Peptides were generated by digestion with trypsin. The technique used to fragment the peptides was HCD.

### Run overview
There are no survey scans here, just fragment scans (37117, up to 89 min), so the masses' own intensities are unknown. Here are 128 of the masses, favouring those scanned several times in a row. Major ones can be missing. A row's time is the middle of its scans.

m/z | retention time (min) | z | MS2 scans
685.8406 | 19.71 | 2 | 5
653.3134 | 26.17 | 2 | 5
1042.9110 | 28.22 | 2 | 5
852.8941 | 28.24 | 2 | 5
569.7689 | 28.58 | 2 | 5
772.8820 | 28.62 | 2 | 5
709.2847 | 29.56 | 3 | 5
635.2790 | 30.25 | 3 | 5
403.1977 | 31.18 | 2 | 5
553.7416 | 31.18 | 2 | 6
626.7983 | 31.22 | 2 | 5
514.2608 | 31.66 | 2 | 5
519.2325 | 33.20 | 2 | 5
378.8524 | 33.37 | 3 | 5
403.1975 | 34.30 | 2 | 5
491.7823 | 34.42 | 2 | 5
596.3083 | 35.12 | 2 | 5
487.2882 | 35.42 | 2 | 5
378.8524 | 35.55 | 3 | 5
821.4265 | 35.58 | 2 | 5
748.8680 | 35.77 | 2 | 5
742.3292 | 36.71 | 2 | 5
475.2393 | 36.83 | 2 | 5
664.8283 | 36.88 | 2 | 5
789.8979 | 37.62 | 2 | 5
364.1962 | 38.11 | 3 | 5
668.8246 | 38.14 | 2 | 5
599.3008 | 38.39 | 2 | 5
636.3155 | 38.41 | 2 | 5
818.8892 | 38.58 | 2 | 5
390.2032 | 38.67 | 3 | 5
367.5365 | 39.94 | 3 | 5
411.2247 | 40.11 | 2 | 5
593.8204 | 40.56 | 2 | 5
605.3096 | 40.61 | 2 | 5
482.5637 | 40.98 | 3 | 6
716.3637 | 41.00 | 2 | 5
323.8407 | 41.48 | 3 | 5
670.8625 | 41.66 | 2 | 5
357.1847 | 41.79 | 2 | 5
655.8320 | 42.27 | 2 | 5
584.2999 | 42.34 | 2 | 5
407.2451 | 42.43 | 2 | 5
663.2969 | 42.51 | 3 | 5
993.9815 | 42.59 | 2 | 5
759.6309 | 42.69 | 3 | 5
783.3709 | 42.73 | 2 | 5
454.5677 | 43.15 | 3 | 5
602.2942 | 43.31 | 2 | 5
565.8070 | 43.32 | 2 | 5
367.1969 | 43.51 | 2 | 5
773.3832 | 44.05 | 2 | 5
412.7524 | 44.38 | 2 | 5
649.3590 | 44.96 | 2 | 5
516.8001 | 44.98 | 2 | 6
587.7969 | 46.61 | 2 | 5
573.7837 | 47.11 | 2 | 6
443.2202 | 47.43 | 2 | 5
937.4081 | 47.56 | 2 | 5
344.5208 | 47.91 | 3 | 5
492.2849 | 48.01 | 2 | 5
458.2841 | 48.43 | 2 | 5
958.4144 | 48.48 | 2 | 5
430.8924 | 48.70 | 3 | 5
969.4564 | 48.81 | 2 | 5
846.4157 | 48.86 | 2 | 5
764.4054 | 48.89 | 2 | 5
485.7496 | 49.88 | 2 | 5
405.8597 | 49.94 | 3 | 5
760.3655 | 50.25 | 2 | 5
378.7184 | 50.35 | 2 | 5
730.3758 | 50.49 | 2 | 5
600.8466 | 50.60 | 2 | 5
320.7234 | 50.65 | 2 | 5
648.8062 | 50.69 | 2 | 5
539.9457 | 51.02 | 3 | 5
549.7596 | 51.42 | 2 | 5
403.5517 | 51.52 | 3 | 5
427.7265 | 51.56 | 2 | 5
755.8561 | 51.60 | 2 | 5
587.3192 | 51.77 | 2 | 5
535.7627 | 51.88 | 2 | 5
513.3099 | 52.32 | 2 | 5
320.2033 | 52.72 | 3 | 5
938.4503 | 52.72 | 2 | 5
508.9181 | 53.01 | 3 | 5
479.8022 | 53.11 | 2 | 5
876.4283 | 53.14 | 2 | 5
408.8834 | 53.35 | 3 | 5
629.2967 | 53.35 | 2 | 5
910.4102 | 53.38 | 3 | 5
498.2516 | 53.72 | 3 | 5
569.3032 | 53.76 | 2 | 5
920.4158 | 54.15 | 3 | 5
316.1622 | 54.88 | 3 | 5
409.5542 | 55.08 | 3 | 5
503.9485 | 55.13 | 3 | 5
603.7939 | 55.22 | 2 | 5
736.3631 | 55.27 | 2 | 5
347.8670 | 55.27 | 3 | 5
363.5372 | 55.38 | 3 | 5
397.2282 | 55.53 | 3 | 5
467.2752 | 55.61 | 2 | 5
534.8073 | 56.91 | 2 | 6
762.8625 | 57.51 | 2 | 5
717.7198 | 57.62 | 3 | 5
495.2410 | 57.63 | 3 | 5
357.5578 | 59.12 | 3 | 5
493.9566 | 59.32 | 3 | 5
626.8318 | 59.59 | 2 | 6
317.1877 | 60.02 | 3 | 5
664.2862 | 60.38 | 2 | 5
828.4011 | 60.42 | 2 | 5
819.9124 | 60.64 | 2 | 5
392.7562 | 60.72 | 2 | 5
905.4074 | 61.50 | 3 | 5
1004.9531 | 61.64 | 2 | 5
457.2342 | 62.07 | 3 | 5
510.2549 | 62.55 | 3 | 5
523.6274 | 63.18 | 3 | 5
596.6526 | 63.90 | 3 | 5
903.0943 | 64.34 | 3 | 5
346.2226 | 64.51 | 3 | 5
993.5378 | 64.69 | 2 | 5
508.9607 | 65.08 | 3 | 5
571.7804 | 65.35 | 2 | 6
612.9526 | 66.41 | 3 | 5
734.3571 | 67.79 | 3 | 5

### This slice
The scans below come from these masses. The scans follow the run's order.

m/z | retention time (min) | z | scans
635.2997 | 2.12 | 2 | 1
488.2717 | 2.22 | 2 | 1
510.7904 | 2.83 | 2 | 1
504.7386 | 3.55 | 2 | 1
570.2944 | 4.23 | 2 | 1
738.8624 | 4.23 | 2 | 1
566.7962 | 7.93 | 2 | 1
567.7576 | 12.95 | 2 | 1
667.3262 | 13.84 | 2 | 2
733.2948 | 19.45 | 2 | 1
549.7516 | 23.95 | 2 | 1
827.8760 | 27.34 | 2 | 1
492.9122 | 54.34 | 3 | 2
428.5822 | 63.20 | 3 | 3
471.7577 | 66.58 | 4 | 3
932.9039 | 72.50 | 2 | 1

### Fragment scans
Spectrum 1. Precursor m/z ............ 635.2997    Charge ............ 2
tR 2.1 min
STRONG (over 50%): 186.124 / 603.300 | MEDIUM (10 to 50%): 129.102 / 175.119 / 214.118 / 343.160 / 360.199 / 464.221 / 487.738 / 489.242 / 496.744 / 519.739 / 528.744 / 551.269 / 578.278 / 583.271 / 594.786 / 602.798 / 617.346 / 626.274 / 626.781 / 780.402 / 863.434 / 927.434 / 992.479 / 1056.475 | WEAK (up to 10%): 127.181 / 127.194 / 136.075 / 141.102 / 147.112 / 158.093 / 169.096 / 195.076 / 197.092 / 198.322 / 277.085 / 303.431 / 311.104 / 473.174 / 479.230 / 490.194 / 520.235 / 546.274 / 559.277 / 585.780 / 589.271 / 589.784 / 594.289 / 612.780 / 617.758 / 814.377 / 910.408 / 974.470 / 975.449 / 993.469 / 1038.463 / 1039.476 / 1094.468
Fragment annotation: 175.119 (y1), 360.199 (y3), 489.242 (y4), 780.402 (y6), 927.434 (y7), 464.221 (y7++), 1056.475 (y8), 528.744 (y8++), 578.278 (y9++), 214.118 (b2), 343.160 (b3), 490.194 (b4), 910.408 (b7), 158.093 (y1-NH3), 863.434 (y7-CH4SO), 992.479 (y8-CH4SO), 1038.463 (y8-H2O), 496.744 (y8-CH4SO++), 519.739 (y8-H2O++), 520.235 (y8-NH3++), 546.274 (y9-CH4SO++), 197.092 (b2-NH3), 473.174 (b4-NH3), 186.124 (a2), 603.300 (precursor-CH4SO++), 626.781 (precursor-NH3++), 277.085 (internal EM[Oxidation]), 311.104 (internal M[Oxidation]Y), 136.075 (Y immonium)
Proposed sequence: NVEM[Oxidation]YKEGQR
How sure: secure, 99%

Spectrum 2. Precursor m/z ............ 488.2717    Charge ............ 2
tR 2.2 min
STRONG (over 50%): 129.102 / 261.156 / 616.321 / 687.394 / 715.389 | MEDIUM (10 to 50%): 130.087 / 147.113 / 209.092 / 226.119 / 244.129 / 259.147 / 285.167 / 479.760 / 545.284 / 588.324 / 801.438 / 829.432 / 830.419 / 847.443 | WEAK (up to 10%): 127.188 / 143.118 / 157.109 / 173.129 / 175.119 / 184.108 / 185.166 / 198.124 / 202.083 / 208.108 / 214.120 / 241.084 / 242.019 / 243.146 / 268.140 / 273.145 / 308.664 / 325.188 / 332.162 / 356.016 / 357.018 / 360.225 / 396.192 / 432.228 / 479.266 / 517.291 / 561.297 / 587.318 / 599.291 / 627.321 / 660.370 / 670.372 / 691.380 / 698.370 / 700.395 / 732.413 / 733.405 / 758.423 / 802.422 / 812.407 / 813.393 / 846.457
Fragment annotation: 147.113 (y1), 261.156 (y2), 360.225 (y3), 691.380 (y6), 285.167 (b2), 545.284 (b4), 273.145 (b4++), 616.321 (b5), 308.664 (b5++), 715.389 (b6), 829.432 (b7), 129.102 (y1-H2O), 130.087 (y1-NH3), 243.146 (y2-H2O), 244.129 (y2-NH3), 268.140 (b2-NH3), 599.291 (b5-NH3), 698.370 (b6-NH3), 812.407 (b7-NH3), 517.291 (a4), 588.324 (a5), 687.394 (a6), 801.438 (a7), 479.266 (precursor-H2O++), 479.760 (precursor-NH3++), 198.124 (internal QP-CO), 214.120 (internal VN), 226.119 (internal QP), 332.162 (internal PYA)
Proposed sequence: RQPYAVNK
How sure: secure, 99%

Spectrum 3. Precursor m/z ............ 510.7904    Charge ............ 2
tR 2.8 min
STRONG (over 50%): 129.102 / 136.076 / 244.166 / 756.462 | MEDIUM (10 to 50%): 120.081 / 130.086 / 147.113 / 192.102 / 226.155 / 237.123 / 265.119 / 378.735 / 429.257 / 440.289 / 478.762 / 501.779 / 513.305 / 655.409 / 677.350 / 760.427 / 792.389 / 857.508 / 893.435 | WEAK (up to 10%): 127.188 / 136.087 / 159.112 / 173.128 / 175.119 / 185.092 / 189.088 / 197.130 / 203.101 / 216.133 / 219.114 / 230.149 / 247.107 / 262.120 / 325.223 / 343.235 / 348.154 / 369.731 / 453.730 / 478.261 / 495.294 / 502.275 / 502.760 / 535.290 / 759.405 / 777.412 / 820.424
Fragment annotation: 147.113 (y1), 244.166 (y2), 343.235 (y3), 440.289 (y4), 655.409 (y6), 756.462 (y7), 378.735 (y7++), 857.508 (y8), 429.257 (y8++), 265.119 (b2), 777.412 (b7), 129.102 (y1-H2O), 130.086 (y1-NH3), 226.155 (y2-H2O), 325.223 (y3-H2O), 369.731 (y7-H2O++), 247.107 (b2-H2O), 348.154 (b3-H2O), 759.405 (b7-H2O), 237.123 (a2), 501.779 (precursor-H2O++), 502.275 (precursor-NH3++), 185.092 (internal TT-H2O), 189.088 (internal TS), 197.130 (internal PV), 203.101 (internal TT), 216.133 (internal SK), 136.076 (Y immonium)
Proposed sequence: YTTSKPVPK
How sure: secure, 99%

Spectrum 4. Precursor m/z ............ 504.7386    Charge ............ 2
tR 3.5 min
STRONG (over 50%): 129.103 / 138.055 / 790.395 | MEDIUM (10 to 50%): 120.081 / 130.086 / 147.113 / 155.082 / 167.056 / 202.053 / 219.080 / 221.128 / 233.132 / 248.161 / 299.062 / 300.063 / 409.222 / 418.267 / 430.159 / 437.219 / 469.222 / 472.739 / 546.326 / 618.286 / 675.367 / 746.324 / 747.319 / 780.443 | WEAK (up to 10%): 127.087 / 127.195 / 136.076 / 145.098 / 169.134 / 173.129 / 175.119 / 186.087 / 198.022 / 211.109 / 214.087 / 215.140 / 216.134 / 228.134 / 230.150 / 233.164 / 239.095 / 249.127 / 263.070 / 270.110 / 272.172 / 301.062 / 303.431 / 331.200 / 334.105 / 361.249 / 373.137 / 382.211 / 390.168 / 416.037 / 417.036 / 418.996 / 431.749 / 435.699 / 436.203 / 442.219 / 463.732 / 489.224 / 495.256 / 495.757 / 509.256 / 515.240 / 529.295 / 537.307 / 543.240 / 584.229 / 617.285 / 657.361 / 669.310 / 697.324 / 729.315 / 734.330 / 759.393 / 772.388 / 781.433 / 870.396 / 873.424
Fragment annotation: 147.113 (y1), 248.161 (y2), 361.249 (y3), 418.267 (y4), 546.326 (y5), 675.367 (y6), 790.395 (y7), 469.222 (y8++), 219.080 (b2), 334.105 (b3), 129.103 (y1-H2O), 130.086 (y1-NH3), 230.150 (y2-H2O), 529.295 (y5-NH3), 657.361 (y6-H2O), 772.388 (y7-H2O), 437.219 (y8-CH4SO++), 155.082 (b2-CH4SO), 270.110 (b3-CH4SO), 584.229 (b6-CH4SO), 472.739 (precursor-CH4SO++), 373.137 (internal DEQ), 430.159 (internal DEQG)
Proposed sequence: AM[Oxidation]DEQGITK
How sure: secure, 99%

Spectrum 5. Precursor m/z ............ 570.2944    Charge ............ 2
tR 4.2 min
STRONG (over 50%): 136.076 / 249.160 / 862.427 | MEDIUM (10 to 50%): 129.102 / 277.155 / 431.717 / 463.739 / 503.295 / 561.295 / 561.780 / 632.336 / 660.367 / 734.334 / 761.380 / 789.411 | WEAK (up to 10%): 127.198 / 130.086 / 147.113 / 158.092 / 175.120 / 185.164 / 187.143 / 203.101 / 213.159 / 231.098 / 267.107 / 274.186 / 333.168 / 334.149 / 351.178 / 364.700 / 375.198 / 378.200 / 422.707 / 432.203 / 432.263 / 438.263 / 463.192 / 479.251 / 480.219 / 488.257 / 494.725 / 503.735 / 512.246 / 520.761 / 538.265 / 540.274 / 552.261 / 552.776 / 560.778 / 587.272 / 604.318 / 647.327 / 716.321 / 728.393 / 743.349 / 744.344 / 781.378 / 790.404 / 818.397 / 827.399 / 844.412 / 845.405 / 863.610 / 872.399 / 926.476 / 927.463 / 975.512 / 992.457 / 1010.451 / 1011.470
Fragment annotation: 147.113 (y1), 503.295 (y4), 632.336 (y5), 761.380 (y6), 862.427 (y7), 431.717 (y7++), 975.512 (y8), 488.257 (y8++), 277.155 (b2), 378.200 (b3), 129.102 (y1-H2O), 130.086 (y1-NH3), 844.412 (y7-H2O), 422.707 (y7-H2O++), 479.251 (y8-H2O++), 249.160 (a2), 203.101 (internal TE-CO), 231.098 (internal TE), 136.076 (Y immonium)
Proposed sequence: YITEEAREK at M+1
How sure: secure, 99%

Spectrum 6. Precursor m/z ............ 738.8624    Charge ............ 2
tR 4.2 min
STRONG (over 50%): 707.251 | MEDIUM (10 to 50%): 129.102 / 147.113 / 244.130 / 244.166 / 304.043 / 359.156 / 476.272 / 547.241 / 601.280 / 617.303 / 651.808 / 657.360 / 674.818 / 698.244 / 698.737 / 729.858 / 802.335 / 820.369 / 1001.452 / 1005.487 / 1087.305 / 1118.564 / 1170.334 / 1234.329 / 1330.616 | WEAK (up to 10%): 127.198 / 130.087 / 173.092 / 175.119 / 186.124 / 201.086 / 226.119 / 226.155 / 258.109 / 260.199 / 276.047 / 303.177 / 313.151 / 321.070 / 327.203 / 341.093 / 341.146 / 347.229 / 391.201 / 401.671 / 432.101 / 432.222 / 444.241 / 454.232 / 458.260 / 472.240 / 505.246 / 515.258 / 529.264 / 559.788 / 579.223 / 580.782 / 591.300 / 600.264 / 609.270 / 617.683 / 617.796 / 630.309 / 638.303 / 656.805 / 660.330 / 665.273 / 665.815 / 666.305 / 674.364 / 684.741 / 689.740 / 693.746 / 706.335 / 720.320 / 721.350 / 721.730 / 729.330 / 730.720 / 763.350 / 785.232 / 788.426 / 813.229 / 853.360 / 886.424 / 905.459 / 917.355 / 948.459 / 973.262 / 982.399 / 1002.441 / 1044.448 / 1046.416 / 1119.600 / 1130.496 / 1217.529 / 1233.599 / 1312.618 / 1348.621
Fragment annotation: 147.113 (y1), 260.199 (y2), 347.229 (y3), 476.272 (y4), 591.300 (y5), 706.335 (y6), 763.350 (y7), 820.369 (y8), 948.459 (y9), 1005.487 (y10), 1118.564 (y11), 559.788 (y11++), 1233.599 (y12), 617.303 (y12++), 1348.621 (y13), 674.818 (y13++), 244.130 (b2), 359.156 (b3), 472.240 (b4), 529.264 (b5), 657.360 (b6), 886.424 (b9), 1001.452 (b10), 1130.496 (b11), 1217.529 (b12), 609.270 (b12++), 1330.616 (b13), 665.815 (b13++), 129.102 (y1-H2O), 130.087 (y1-NH3), 458.260 (y4-H2O), 666.305 (y13-NH3++), 226.119 (b2-H2O), 341.146 (b3-H2O), 454.232 (b4-H2O), 600.264 (b12-H2O++), 1312.618 (b13-H2O), 656.805 (b13-H2O++), 729.858 (precursor-H2O++), 186.124 (internal GK)
Proposed sequence: KDDLGKGGDDESLK
How sure: secure, 99%

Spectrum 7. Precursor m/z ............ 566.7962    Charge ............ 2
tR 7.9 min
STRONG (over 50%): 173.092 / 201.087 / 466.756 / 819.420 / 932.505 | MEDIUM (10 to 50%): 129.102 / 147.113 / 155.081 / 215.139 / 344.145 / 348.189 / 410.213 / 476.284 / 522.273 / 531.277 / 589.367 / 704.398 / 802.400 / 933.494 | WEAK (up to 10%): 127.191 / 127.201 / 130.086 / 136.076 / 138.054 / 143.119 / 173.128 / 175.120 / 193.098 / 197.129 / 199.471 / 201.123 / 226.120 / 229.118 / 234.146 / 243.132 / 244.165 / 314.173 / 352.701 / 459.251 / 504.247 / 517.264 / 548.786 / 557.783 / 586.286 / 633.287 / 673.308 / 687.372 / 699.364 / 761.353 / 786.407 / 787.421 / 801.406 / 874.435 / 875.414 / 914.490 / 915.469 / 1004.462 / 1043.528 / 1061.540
Fragment annotation: 147.113 (y1), 234.146 (y2), 348.189 (y3), 476.284 (y4), 589.367 (y5), 704.398 (y6), 352.701 (y6++), 819.420 (y7), 410.213 (y7++), 932.505 (y8), 466.756 (y8++), 1061.540 (y9), 531.277 (y9++), 201.087 (b2), 314.173 (b3), 129.102 (y1-H2O), 130.086 (y1-NH3), 459.251 (y4-NH3), 687.372 (y6-NH3), 801.406 (y7-H2O), 802.400 (y7-NH3), 914.490 (y8-H2O), 1043.528 (y9-H2O), 522.273 (y9-H2O++), 173.092 (a2), 201.123 (internal ID-CO), 215.139 (internal EI-CO), 229.118 (internal ID), 243.132 (internal EI), 344.145 (internal IDD)
Proposed sequence: AEIDDLKNSK
How sure: secure, 99%

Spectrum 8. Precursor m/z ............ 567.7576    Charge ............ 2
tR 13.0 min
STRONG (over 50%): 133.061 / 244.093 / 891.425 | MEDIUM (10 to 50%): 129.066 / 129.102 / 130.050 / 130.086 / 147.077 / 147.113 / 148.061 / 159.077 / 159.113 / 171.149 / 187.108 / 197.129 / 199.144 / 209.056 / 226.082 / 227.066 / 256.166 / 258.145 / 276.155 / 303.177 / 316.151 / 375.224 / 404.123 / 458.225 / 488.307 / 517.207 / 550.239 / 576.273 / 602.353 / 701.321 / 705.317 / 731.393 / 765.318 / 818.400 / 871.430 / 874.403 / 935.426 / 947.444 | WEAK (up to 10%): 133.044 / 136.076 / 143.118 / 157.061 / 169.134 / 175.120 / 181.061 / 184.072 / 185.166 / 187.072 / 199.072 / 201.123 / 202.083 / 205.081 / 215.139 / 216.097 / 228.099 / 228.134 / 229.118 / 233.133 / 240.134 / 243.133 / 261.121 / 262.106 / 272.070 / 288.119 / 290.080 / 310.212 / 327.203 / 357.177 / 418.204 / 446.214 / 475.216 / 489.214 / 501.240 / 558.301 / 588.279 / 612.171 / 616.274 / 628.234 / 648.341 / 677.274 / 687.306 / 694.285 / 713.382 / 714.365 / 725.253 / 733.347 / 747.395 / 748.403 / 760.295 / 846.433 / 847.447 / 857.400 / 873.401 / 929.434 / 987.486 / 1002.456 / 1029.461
Fragment annotation: 147.113 (y1), 276.155 (y2), 375.224 (y3), 488.307 (y4), 602.353 (y5), 731.393 (y6), 891.425 (y7), 446.214 (y7++), 244.093 (b2), 404.123 (b3), 760.295 (b6), 129.102 (y1-H2O), 130.086 (y1-NH3), 258.145 (y2-H2O), 713.382 (y6-H2O), 714.365 (y6-NH3), 874.403 (y7-NH3), 1002.456 (y8-NH3), 501.240 (y8-H2O++), 226.082 (b2-H2O), 227.066 (b2-NH3), 216.097 (a2), 327.203 (internal NLV), 357.177 (internal ENL), 517.207 (internal C[Carbamidomethyl]ENL), 133.044 (C(cam) immonium)
Proposed sequence: DQC[Carbamidomethyl]ENLVEK
How sure: secure, 99%

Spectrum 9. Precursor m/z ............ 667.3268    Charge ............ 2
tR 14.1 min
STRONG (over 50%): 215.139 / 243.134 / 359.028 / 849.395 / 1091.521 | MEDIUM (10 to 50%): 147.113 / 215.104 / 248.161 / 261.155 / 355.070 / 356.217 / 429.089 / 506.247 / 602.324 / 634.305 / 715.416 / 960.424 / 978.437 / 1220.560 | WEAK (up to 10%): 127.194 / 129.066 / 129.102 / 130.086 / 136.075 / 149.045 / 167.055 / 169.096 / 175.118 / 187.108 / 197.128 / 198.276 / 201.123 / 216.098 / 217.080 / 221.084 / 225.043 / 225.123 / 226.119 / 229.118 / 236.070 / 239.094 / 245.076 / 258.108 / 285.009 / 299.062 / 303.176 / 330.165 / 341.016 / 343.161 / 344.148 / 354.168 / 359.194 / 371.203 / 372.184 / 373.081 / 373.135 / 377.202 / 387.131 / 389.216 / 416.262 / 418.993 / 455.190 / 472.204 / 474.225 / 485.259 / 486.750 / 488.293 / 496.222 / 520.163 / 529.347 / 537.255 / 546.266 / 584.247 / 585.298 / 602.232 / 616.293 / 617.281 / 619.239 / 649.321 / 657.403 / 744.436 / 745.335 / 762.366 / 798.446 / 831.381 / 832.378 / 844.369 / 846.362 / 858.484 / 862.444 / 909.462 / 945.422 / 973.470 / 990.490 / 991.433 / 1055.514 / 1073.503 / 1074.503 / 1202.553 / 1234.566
Fragment annotation: 147.113 (y1), 248.161 (y2), 377.202 (y3), 506.247 (y4), 634.305 (y5), 762.366 (y6), 849.395 (y7), 978.437 (y8), 1091.521 (y9), 546.266 (y9++), 1220.560 (y10), 243.134 (b2), 356.217 (b3), 485.259 (b4), 129.102 (y1-H2O), 130.086 (y1-NH3), 359.194 (y3-H2O), 616.293 (y5-H2O), 617.281 (y5-NH3), 745.335 (y6-NH3), 831.381 (y7-H2O), 832.378 (y7-NH3), 960.424 (y8-H2O), 1073.503 (y9-H2O), 1074.503 (y9-NH3), 537.255 (y9-H2O++), 1202.553 (y10-H2O), 225.123 (b2-H2O), 215.139 (a2), 216.098 (internal SQ), 217.080 (internal ES), 258.108 (internal QE), 330.165 (internal LES)
Proposed sequence: LELESQQEETK
How sure: secure, 99%

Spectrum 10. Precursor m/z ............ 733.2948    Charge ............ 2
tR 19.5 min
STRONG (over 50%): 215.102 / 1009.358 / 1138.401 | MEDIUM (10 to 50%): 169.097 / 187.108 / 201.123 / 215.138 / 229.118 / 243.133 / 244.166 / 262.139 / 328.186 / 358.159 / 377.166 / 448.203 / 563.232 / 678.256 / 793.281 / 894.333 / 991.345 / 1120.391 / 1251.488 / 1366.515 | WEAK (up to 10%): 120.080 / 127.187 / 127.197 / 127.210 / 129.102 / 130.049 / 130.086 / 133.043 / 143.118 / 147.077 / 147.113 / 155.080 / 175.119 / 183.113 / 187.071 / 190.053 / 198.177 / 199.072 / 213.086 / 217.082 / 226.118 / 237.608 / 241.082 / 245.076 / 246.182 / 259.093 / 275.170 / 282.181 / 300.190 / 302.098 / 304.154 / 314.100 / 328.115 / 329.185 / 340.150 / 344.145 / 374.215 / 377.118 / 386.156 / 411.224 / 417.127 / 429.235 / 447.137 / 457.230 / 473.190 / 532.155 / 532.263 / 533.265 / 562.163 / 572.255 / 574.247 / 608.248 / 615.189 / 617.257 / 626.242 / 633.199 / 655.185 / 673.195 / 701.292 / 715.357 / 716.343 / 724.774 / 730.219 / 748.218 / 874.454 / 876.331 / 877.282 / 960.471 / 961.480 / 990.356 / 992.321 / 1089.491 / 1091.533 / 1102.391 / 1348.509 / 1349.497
Fragment annotation: 147.113 (y1), 262.139 (y2), 377.166 (y3), 448.203 (y4), 563.232 (y5), 678.256 (y6), 793.281 (y7), 894.333 (y8), 1009.358 (y9), 1138.401 (y10), 1251.488 (y11), 626.242 (y11++), 1366.515 (y12), 215.102 (b2), 328.186 (b3), 457.230 (b4), 572.255 (b5), 129.102 (y1-H2O), 130.086 (y1-NH3), 991.345 (y9-H2O), 1120.391 (y10-H2O), 1348.509 (y12-H2O), 1349.497 (y12-NH3), 187.108 (a2), 300.190 (a3), 429.235 (a4), 724.774 (precursor-NH3++), 187.071 (internal DA), 199.072 (internal DT-H2O), 201.123 (internal DL-CO), 215.138 (internal LE-CO), 217.082 (internal DT), 229.118 (internal DL), 243.133 (internal LE), 245.076 (internal ED), 302.098 (internal DDA), 340.150 (internal DLE-H2O), 358.159 (internal DLE), 417.127 (internal DDDA), 447.137 (internal DTDD), 473.190 (internal DLED)
Proposed sequence: VDLEDTDDDADDK
How sure: secure, 99%

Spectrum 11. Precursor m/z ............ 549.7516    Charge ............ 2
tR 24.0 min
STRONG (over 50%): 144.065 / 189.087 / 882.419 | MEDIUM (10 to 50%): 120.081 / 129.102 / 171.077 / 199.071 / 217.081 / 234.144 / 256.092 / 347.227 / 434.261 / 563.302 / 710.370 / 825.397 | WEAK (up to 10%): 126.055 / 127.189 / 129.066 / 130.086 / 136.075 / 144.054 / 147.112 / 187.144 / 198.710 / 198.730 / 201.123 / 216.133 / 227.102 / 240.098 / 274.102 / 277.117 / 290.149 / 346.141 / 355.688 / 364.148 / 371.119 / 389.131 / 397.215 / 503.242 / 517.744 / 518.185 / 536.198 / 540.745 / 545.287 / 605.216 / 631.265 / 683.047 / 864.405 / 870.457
Fragment annotation: 147.112 (y1), 563.302 (y4), 710.370 (y5), 355.688 (y5++), 825.397 (y6), 882.419 (y7), 217.081 (b2), 274.102 (b3), 389.131 (b4), 536.198 (b5), 129.102 (y1-H2O), 130.086 (y1-NH3), 545.287 (y4-H2O), 864.405 (y7-H2O), 199.071 (b2-H2O), 256.092 (b3-H2O), 371.119 (b4-H2O), 518.185 (b5-H2O), 189.087 (a2), 540.745 (precursor-H2O++), 120.081 (F immonium)
Proposed sequence: ESGDFREMK
How sure: probable, 85%

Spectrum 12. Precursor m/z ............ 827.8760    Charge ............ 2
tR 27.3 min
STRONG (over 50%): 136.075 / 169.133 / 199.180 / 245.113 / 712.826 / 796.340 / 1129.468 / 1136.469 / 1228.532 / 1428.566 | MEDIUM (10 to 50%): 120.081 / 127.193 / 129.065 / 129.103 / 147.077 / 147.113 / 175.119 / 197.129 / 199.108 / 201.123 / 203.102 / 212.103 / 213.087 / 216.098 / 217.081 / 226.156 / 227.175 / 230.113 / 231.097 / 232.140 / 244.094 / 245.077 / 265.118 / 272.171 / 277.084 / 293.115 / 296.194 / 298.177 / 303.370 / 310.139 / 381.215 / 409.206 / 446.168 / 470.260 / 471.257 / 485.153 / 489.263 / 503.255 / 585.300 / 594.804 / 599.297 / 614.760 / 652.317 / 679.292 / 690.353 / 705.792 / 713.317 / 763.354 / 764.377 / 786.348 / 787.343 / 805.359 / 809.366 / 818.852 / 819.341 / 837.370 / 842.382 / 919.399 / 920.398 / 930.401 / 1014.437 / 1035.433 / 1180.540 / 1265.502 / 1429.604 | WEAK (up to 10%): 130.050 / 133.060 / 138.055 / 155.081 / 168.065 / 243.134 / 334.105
Fragment annotation: 147.113 (y1), 489.263 (y5), 690.353 (y7), 805.359 (y8), 920.398 (y9), 1035.433 (y10), 1136.469 (y11), 1265.502 (y12), 1428.566 (y13), 227.175 (b2), 129.103 (y1-H2O), 471.257 (y5-H2O), 787.343 (y8-H2O), 705.792 (y13-H2O++), 199.180 (a2), 136.075 (Y immonium)
Proposed sequence: IIYETDDDNSPTSGK
How sure: secure, 99%

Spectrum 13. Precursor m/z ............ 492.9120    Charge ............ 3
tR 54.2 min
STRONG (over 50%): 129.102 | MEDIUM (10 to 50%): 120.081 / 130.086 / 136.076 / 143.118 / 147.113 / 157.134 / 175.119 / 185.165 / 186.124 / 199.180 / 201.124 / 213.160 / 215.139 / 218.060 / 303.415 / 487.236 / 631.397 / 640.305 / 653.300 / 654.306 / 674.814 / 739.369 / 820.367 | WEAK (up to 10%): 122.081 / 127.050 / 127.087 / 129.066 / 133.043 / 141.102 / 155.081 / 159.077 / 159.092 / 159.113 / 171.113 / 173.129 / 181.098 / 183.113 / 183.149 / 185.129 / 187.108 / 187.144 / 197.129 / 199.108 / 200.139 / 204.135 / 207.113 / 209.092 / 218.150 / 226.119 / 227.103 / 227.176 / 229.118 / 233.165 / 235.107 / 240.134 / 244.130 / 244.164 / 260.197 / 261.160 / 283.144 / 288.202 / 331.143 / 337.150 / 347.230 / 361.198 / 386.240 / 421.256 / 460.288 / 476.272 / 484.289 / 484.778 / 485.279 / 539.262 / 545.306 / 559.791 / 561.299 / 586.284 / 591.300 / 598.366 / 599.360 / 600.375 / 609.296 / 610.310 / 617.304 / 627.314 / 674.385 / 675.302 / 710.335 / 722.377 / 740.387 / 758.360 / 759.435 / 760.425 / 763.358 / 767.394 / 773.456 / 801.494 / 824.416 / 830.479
The same neutral mass as scan 6, at another charge, but 50 min later. Shared peaks include that scan's y3, y4, y5, y7, y8, y11++, y12++ and y13++.
Fragment annotation: 147.113 (y1), 260.197 (y2), 347.230 (y3), 476.272 (y4), 591.300 (y5), 763.358 (y7), 820.367 (y8), 559.791 (y11++), 617.304 (y12++), 674.814 (y13++), 244.130 (b2), 129.102 (y1-H2O), 130.086 (y1-NH3), 226.119 (b2-H2O), 227.103 (b2-NH3), 487.236 (precursor-NH3+++)
Proposed sequence: KDDLGKGGDDESLK
How sure: secure, 99%

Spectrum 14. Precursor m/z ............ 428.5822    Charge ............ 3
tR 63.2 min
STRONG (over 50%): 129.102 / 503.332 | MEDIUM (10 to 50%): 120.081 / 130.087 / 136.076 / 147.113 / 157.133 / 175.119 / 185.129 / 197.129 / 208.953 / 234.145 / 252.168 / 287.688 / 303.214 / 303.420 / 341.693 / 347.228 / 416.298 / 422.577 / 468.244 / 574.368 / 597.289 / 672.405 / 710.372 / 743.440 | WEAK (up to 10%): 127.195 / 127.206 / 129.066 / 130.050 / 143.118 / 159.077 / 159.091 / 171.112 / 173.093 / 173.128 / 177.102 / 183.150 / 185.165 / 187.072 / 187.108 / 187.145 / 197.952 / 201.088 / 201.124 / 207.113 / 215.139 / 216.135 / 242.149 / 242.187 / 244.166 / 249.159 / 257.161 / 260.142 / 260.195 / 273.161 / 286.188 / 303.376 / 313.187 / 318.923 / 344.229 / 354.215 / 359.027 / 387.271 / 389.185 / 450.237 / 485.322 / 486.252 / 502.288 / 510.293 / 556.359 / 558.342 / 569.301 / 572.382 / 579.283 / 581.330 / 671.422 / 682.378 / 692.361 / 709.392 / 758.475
Fragment annotation: 175.119 (y1), 303.214 (y2), 416.298 (y3), 503.332 (y4), 252.168 (y4++), 574.368 (y5), 287.688 (y5++), 344.229 (y6++), 468.244 (b4), 597.289 (b5), 710.372 (b6), 286.188 (y2-NH3), 485.322 (y4-H2O), 556.359 (y5-H2O), 207.113 (b2-H2O), 450.237 (b4-H2O), 579.283 (b5-H2O), 692.361 (b6-H2O), 197.129 (a2), 682.378 (a6), 422.577 (precursor-H2O+++)
Proposed sequence: Q[Ammonia-loss]LKDEIASLKR
How sure: favoured, 70%

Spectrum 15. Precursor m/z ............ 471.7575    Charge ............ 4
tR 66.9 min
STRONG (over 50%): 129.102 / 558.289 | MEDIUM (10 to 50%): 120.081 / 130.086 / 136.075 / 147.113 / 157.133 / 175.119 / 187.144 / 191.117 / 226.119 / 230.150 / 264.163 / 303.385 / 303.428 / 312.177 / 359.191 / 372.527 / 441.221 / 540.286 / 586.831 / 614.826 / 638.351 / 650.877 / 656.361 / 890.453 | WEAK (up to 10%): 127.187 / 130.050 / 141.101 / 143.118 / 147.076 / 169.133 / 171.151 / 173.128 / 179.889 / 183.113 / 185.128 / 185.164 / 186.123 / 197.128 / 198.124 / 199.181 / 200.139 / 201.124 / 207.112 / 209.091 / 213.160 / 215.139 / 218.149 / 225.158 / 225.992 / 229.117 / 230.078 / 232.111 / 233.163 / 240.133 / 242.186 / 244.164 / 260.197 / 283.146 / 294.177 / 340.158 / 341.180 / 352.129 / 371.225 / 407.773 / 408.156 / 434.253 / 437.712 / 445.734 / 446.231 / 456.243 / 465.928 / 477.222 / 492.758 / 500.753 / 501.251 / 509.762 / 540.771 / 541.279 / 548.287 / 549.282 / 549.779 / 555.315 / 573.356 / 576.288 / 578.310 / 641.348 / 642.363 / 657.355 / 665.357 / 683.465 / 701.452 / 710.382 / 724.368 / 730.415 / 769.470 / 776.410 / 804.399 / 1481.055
Fragment annotation: 175.119 (y1), 312.177 (y2), 441.221 (y3), 540.286 (y4), 776.410 (y6), 890.453 (y7), 445.734 (y7++), 509.762 (y8++), 558.289 (y9++), 372.527 (y9+++), 614.826 (y10++), 665.357 (y11++), 230.150 (b2), 359.191 (b3), 456.243 (b4), 555.315 (b5), 656.361 (b6), 500.753 (y8-H2O++), 501.251 (y8-NH3++), 549.282 (y9-H2O++), 549.779 (y9-NH3++), 341.180 (b3-H2O), 638.351 (b6-H2O), 340.158 (internal PQN), 477.222 (internal PQNH), 576.288 (internal PQNHV)
Proposed sequence: TKEPVTLPQNHVVEHR
How sure: secure, 99%

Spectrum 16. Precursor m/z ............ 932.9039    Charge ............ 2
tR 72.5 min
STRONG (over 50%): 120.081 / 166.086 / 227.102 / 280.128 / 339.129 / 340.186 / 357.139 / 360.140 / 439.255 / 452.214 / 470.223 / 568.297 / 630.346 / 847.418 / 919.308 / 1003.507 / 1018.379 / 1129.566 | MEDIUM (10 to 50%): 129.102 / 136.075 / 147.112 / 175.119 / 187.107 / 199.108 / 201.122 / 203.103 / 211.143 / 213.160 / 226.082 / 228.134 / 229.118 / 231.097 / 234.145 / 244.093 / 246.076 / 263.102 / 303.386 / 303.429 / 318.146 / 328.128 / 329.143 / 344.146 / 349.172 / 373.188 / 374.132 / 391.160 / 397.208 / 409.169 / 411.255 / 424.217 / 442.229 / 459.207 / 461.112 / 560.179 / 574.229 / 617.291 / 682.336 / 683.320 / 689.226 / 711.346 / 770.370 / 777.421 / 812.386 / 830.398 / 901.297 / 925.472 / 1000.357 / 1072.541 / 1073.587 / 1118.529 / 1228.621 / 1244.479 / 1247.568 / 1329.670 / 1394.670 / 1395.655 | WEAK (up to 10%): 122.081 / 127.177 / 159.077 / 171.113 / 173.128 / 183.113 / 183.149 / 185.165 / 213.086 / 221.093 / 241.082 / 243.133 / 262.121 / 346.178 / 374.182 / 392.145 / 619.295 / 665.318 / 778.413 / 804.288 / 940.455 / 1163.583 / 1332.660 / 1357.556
Fragment annotation: no assignments
Proposed sequence: no confident match

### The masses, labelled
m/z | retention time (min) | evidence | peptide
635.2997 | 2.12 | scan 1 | NVEM[Oxidation]YKEGQR
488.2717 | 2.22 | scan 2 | RQPYAVNK
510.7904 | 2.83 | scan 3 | YTTSKPVPK
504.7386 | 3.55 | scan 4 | AM[Oxidation]DEQGITK
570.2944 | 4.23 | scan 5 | YITEEAREK at M+1
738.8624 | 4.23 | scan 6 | KDDLGKGGDDESLK
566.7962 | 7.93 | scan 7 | AEIDDLKNSK
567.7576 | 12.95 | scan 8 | DQC[Carbamidomethyl]ENLVEK
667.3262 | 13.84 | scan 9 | LELESQQEETK
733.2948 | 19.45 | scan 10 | VDLEDTDDDADDK
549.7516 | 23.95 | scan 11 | ESGDFREMK
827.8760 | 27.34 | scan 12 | IIYETDDDNSPTSGK
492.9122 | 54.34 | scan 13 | KDDLGKGGDDESLK
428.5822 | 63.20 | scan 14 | Q[Ammonia-loss]LKDEIASLKR (uncertain)
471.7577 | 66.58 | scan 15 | TKEPVTLPQNHVVEHR
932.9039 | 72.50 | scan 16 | unknown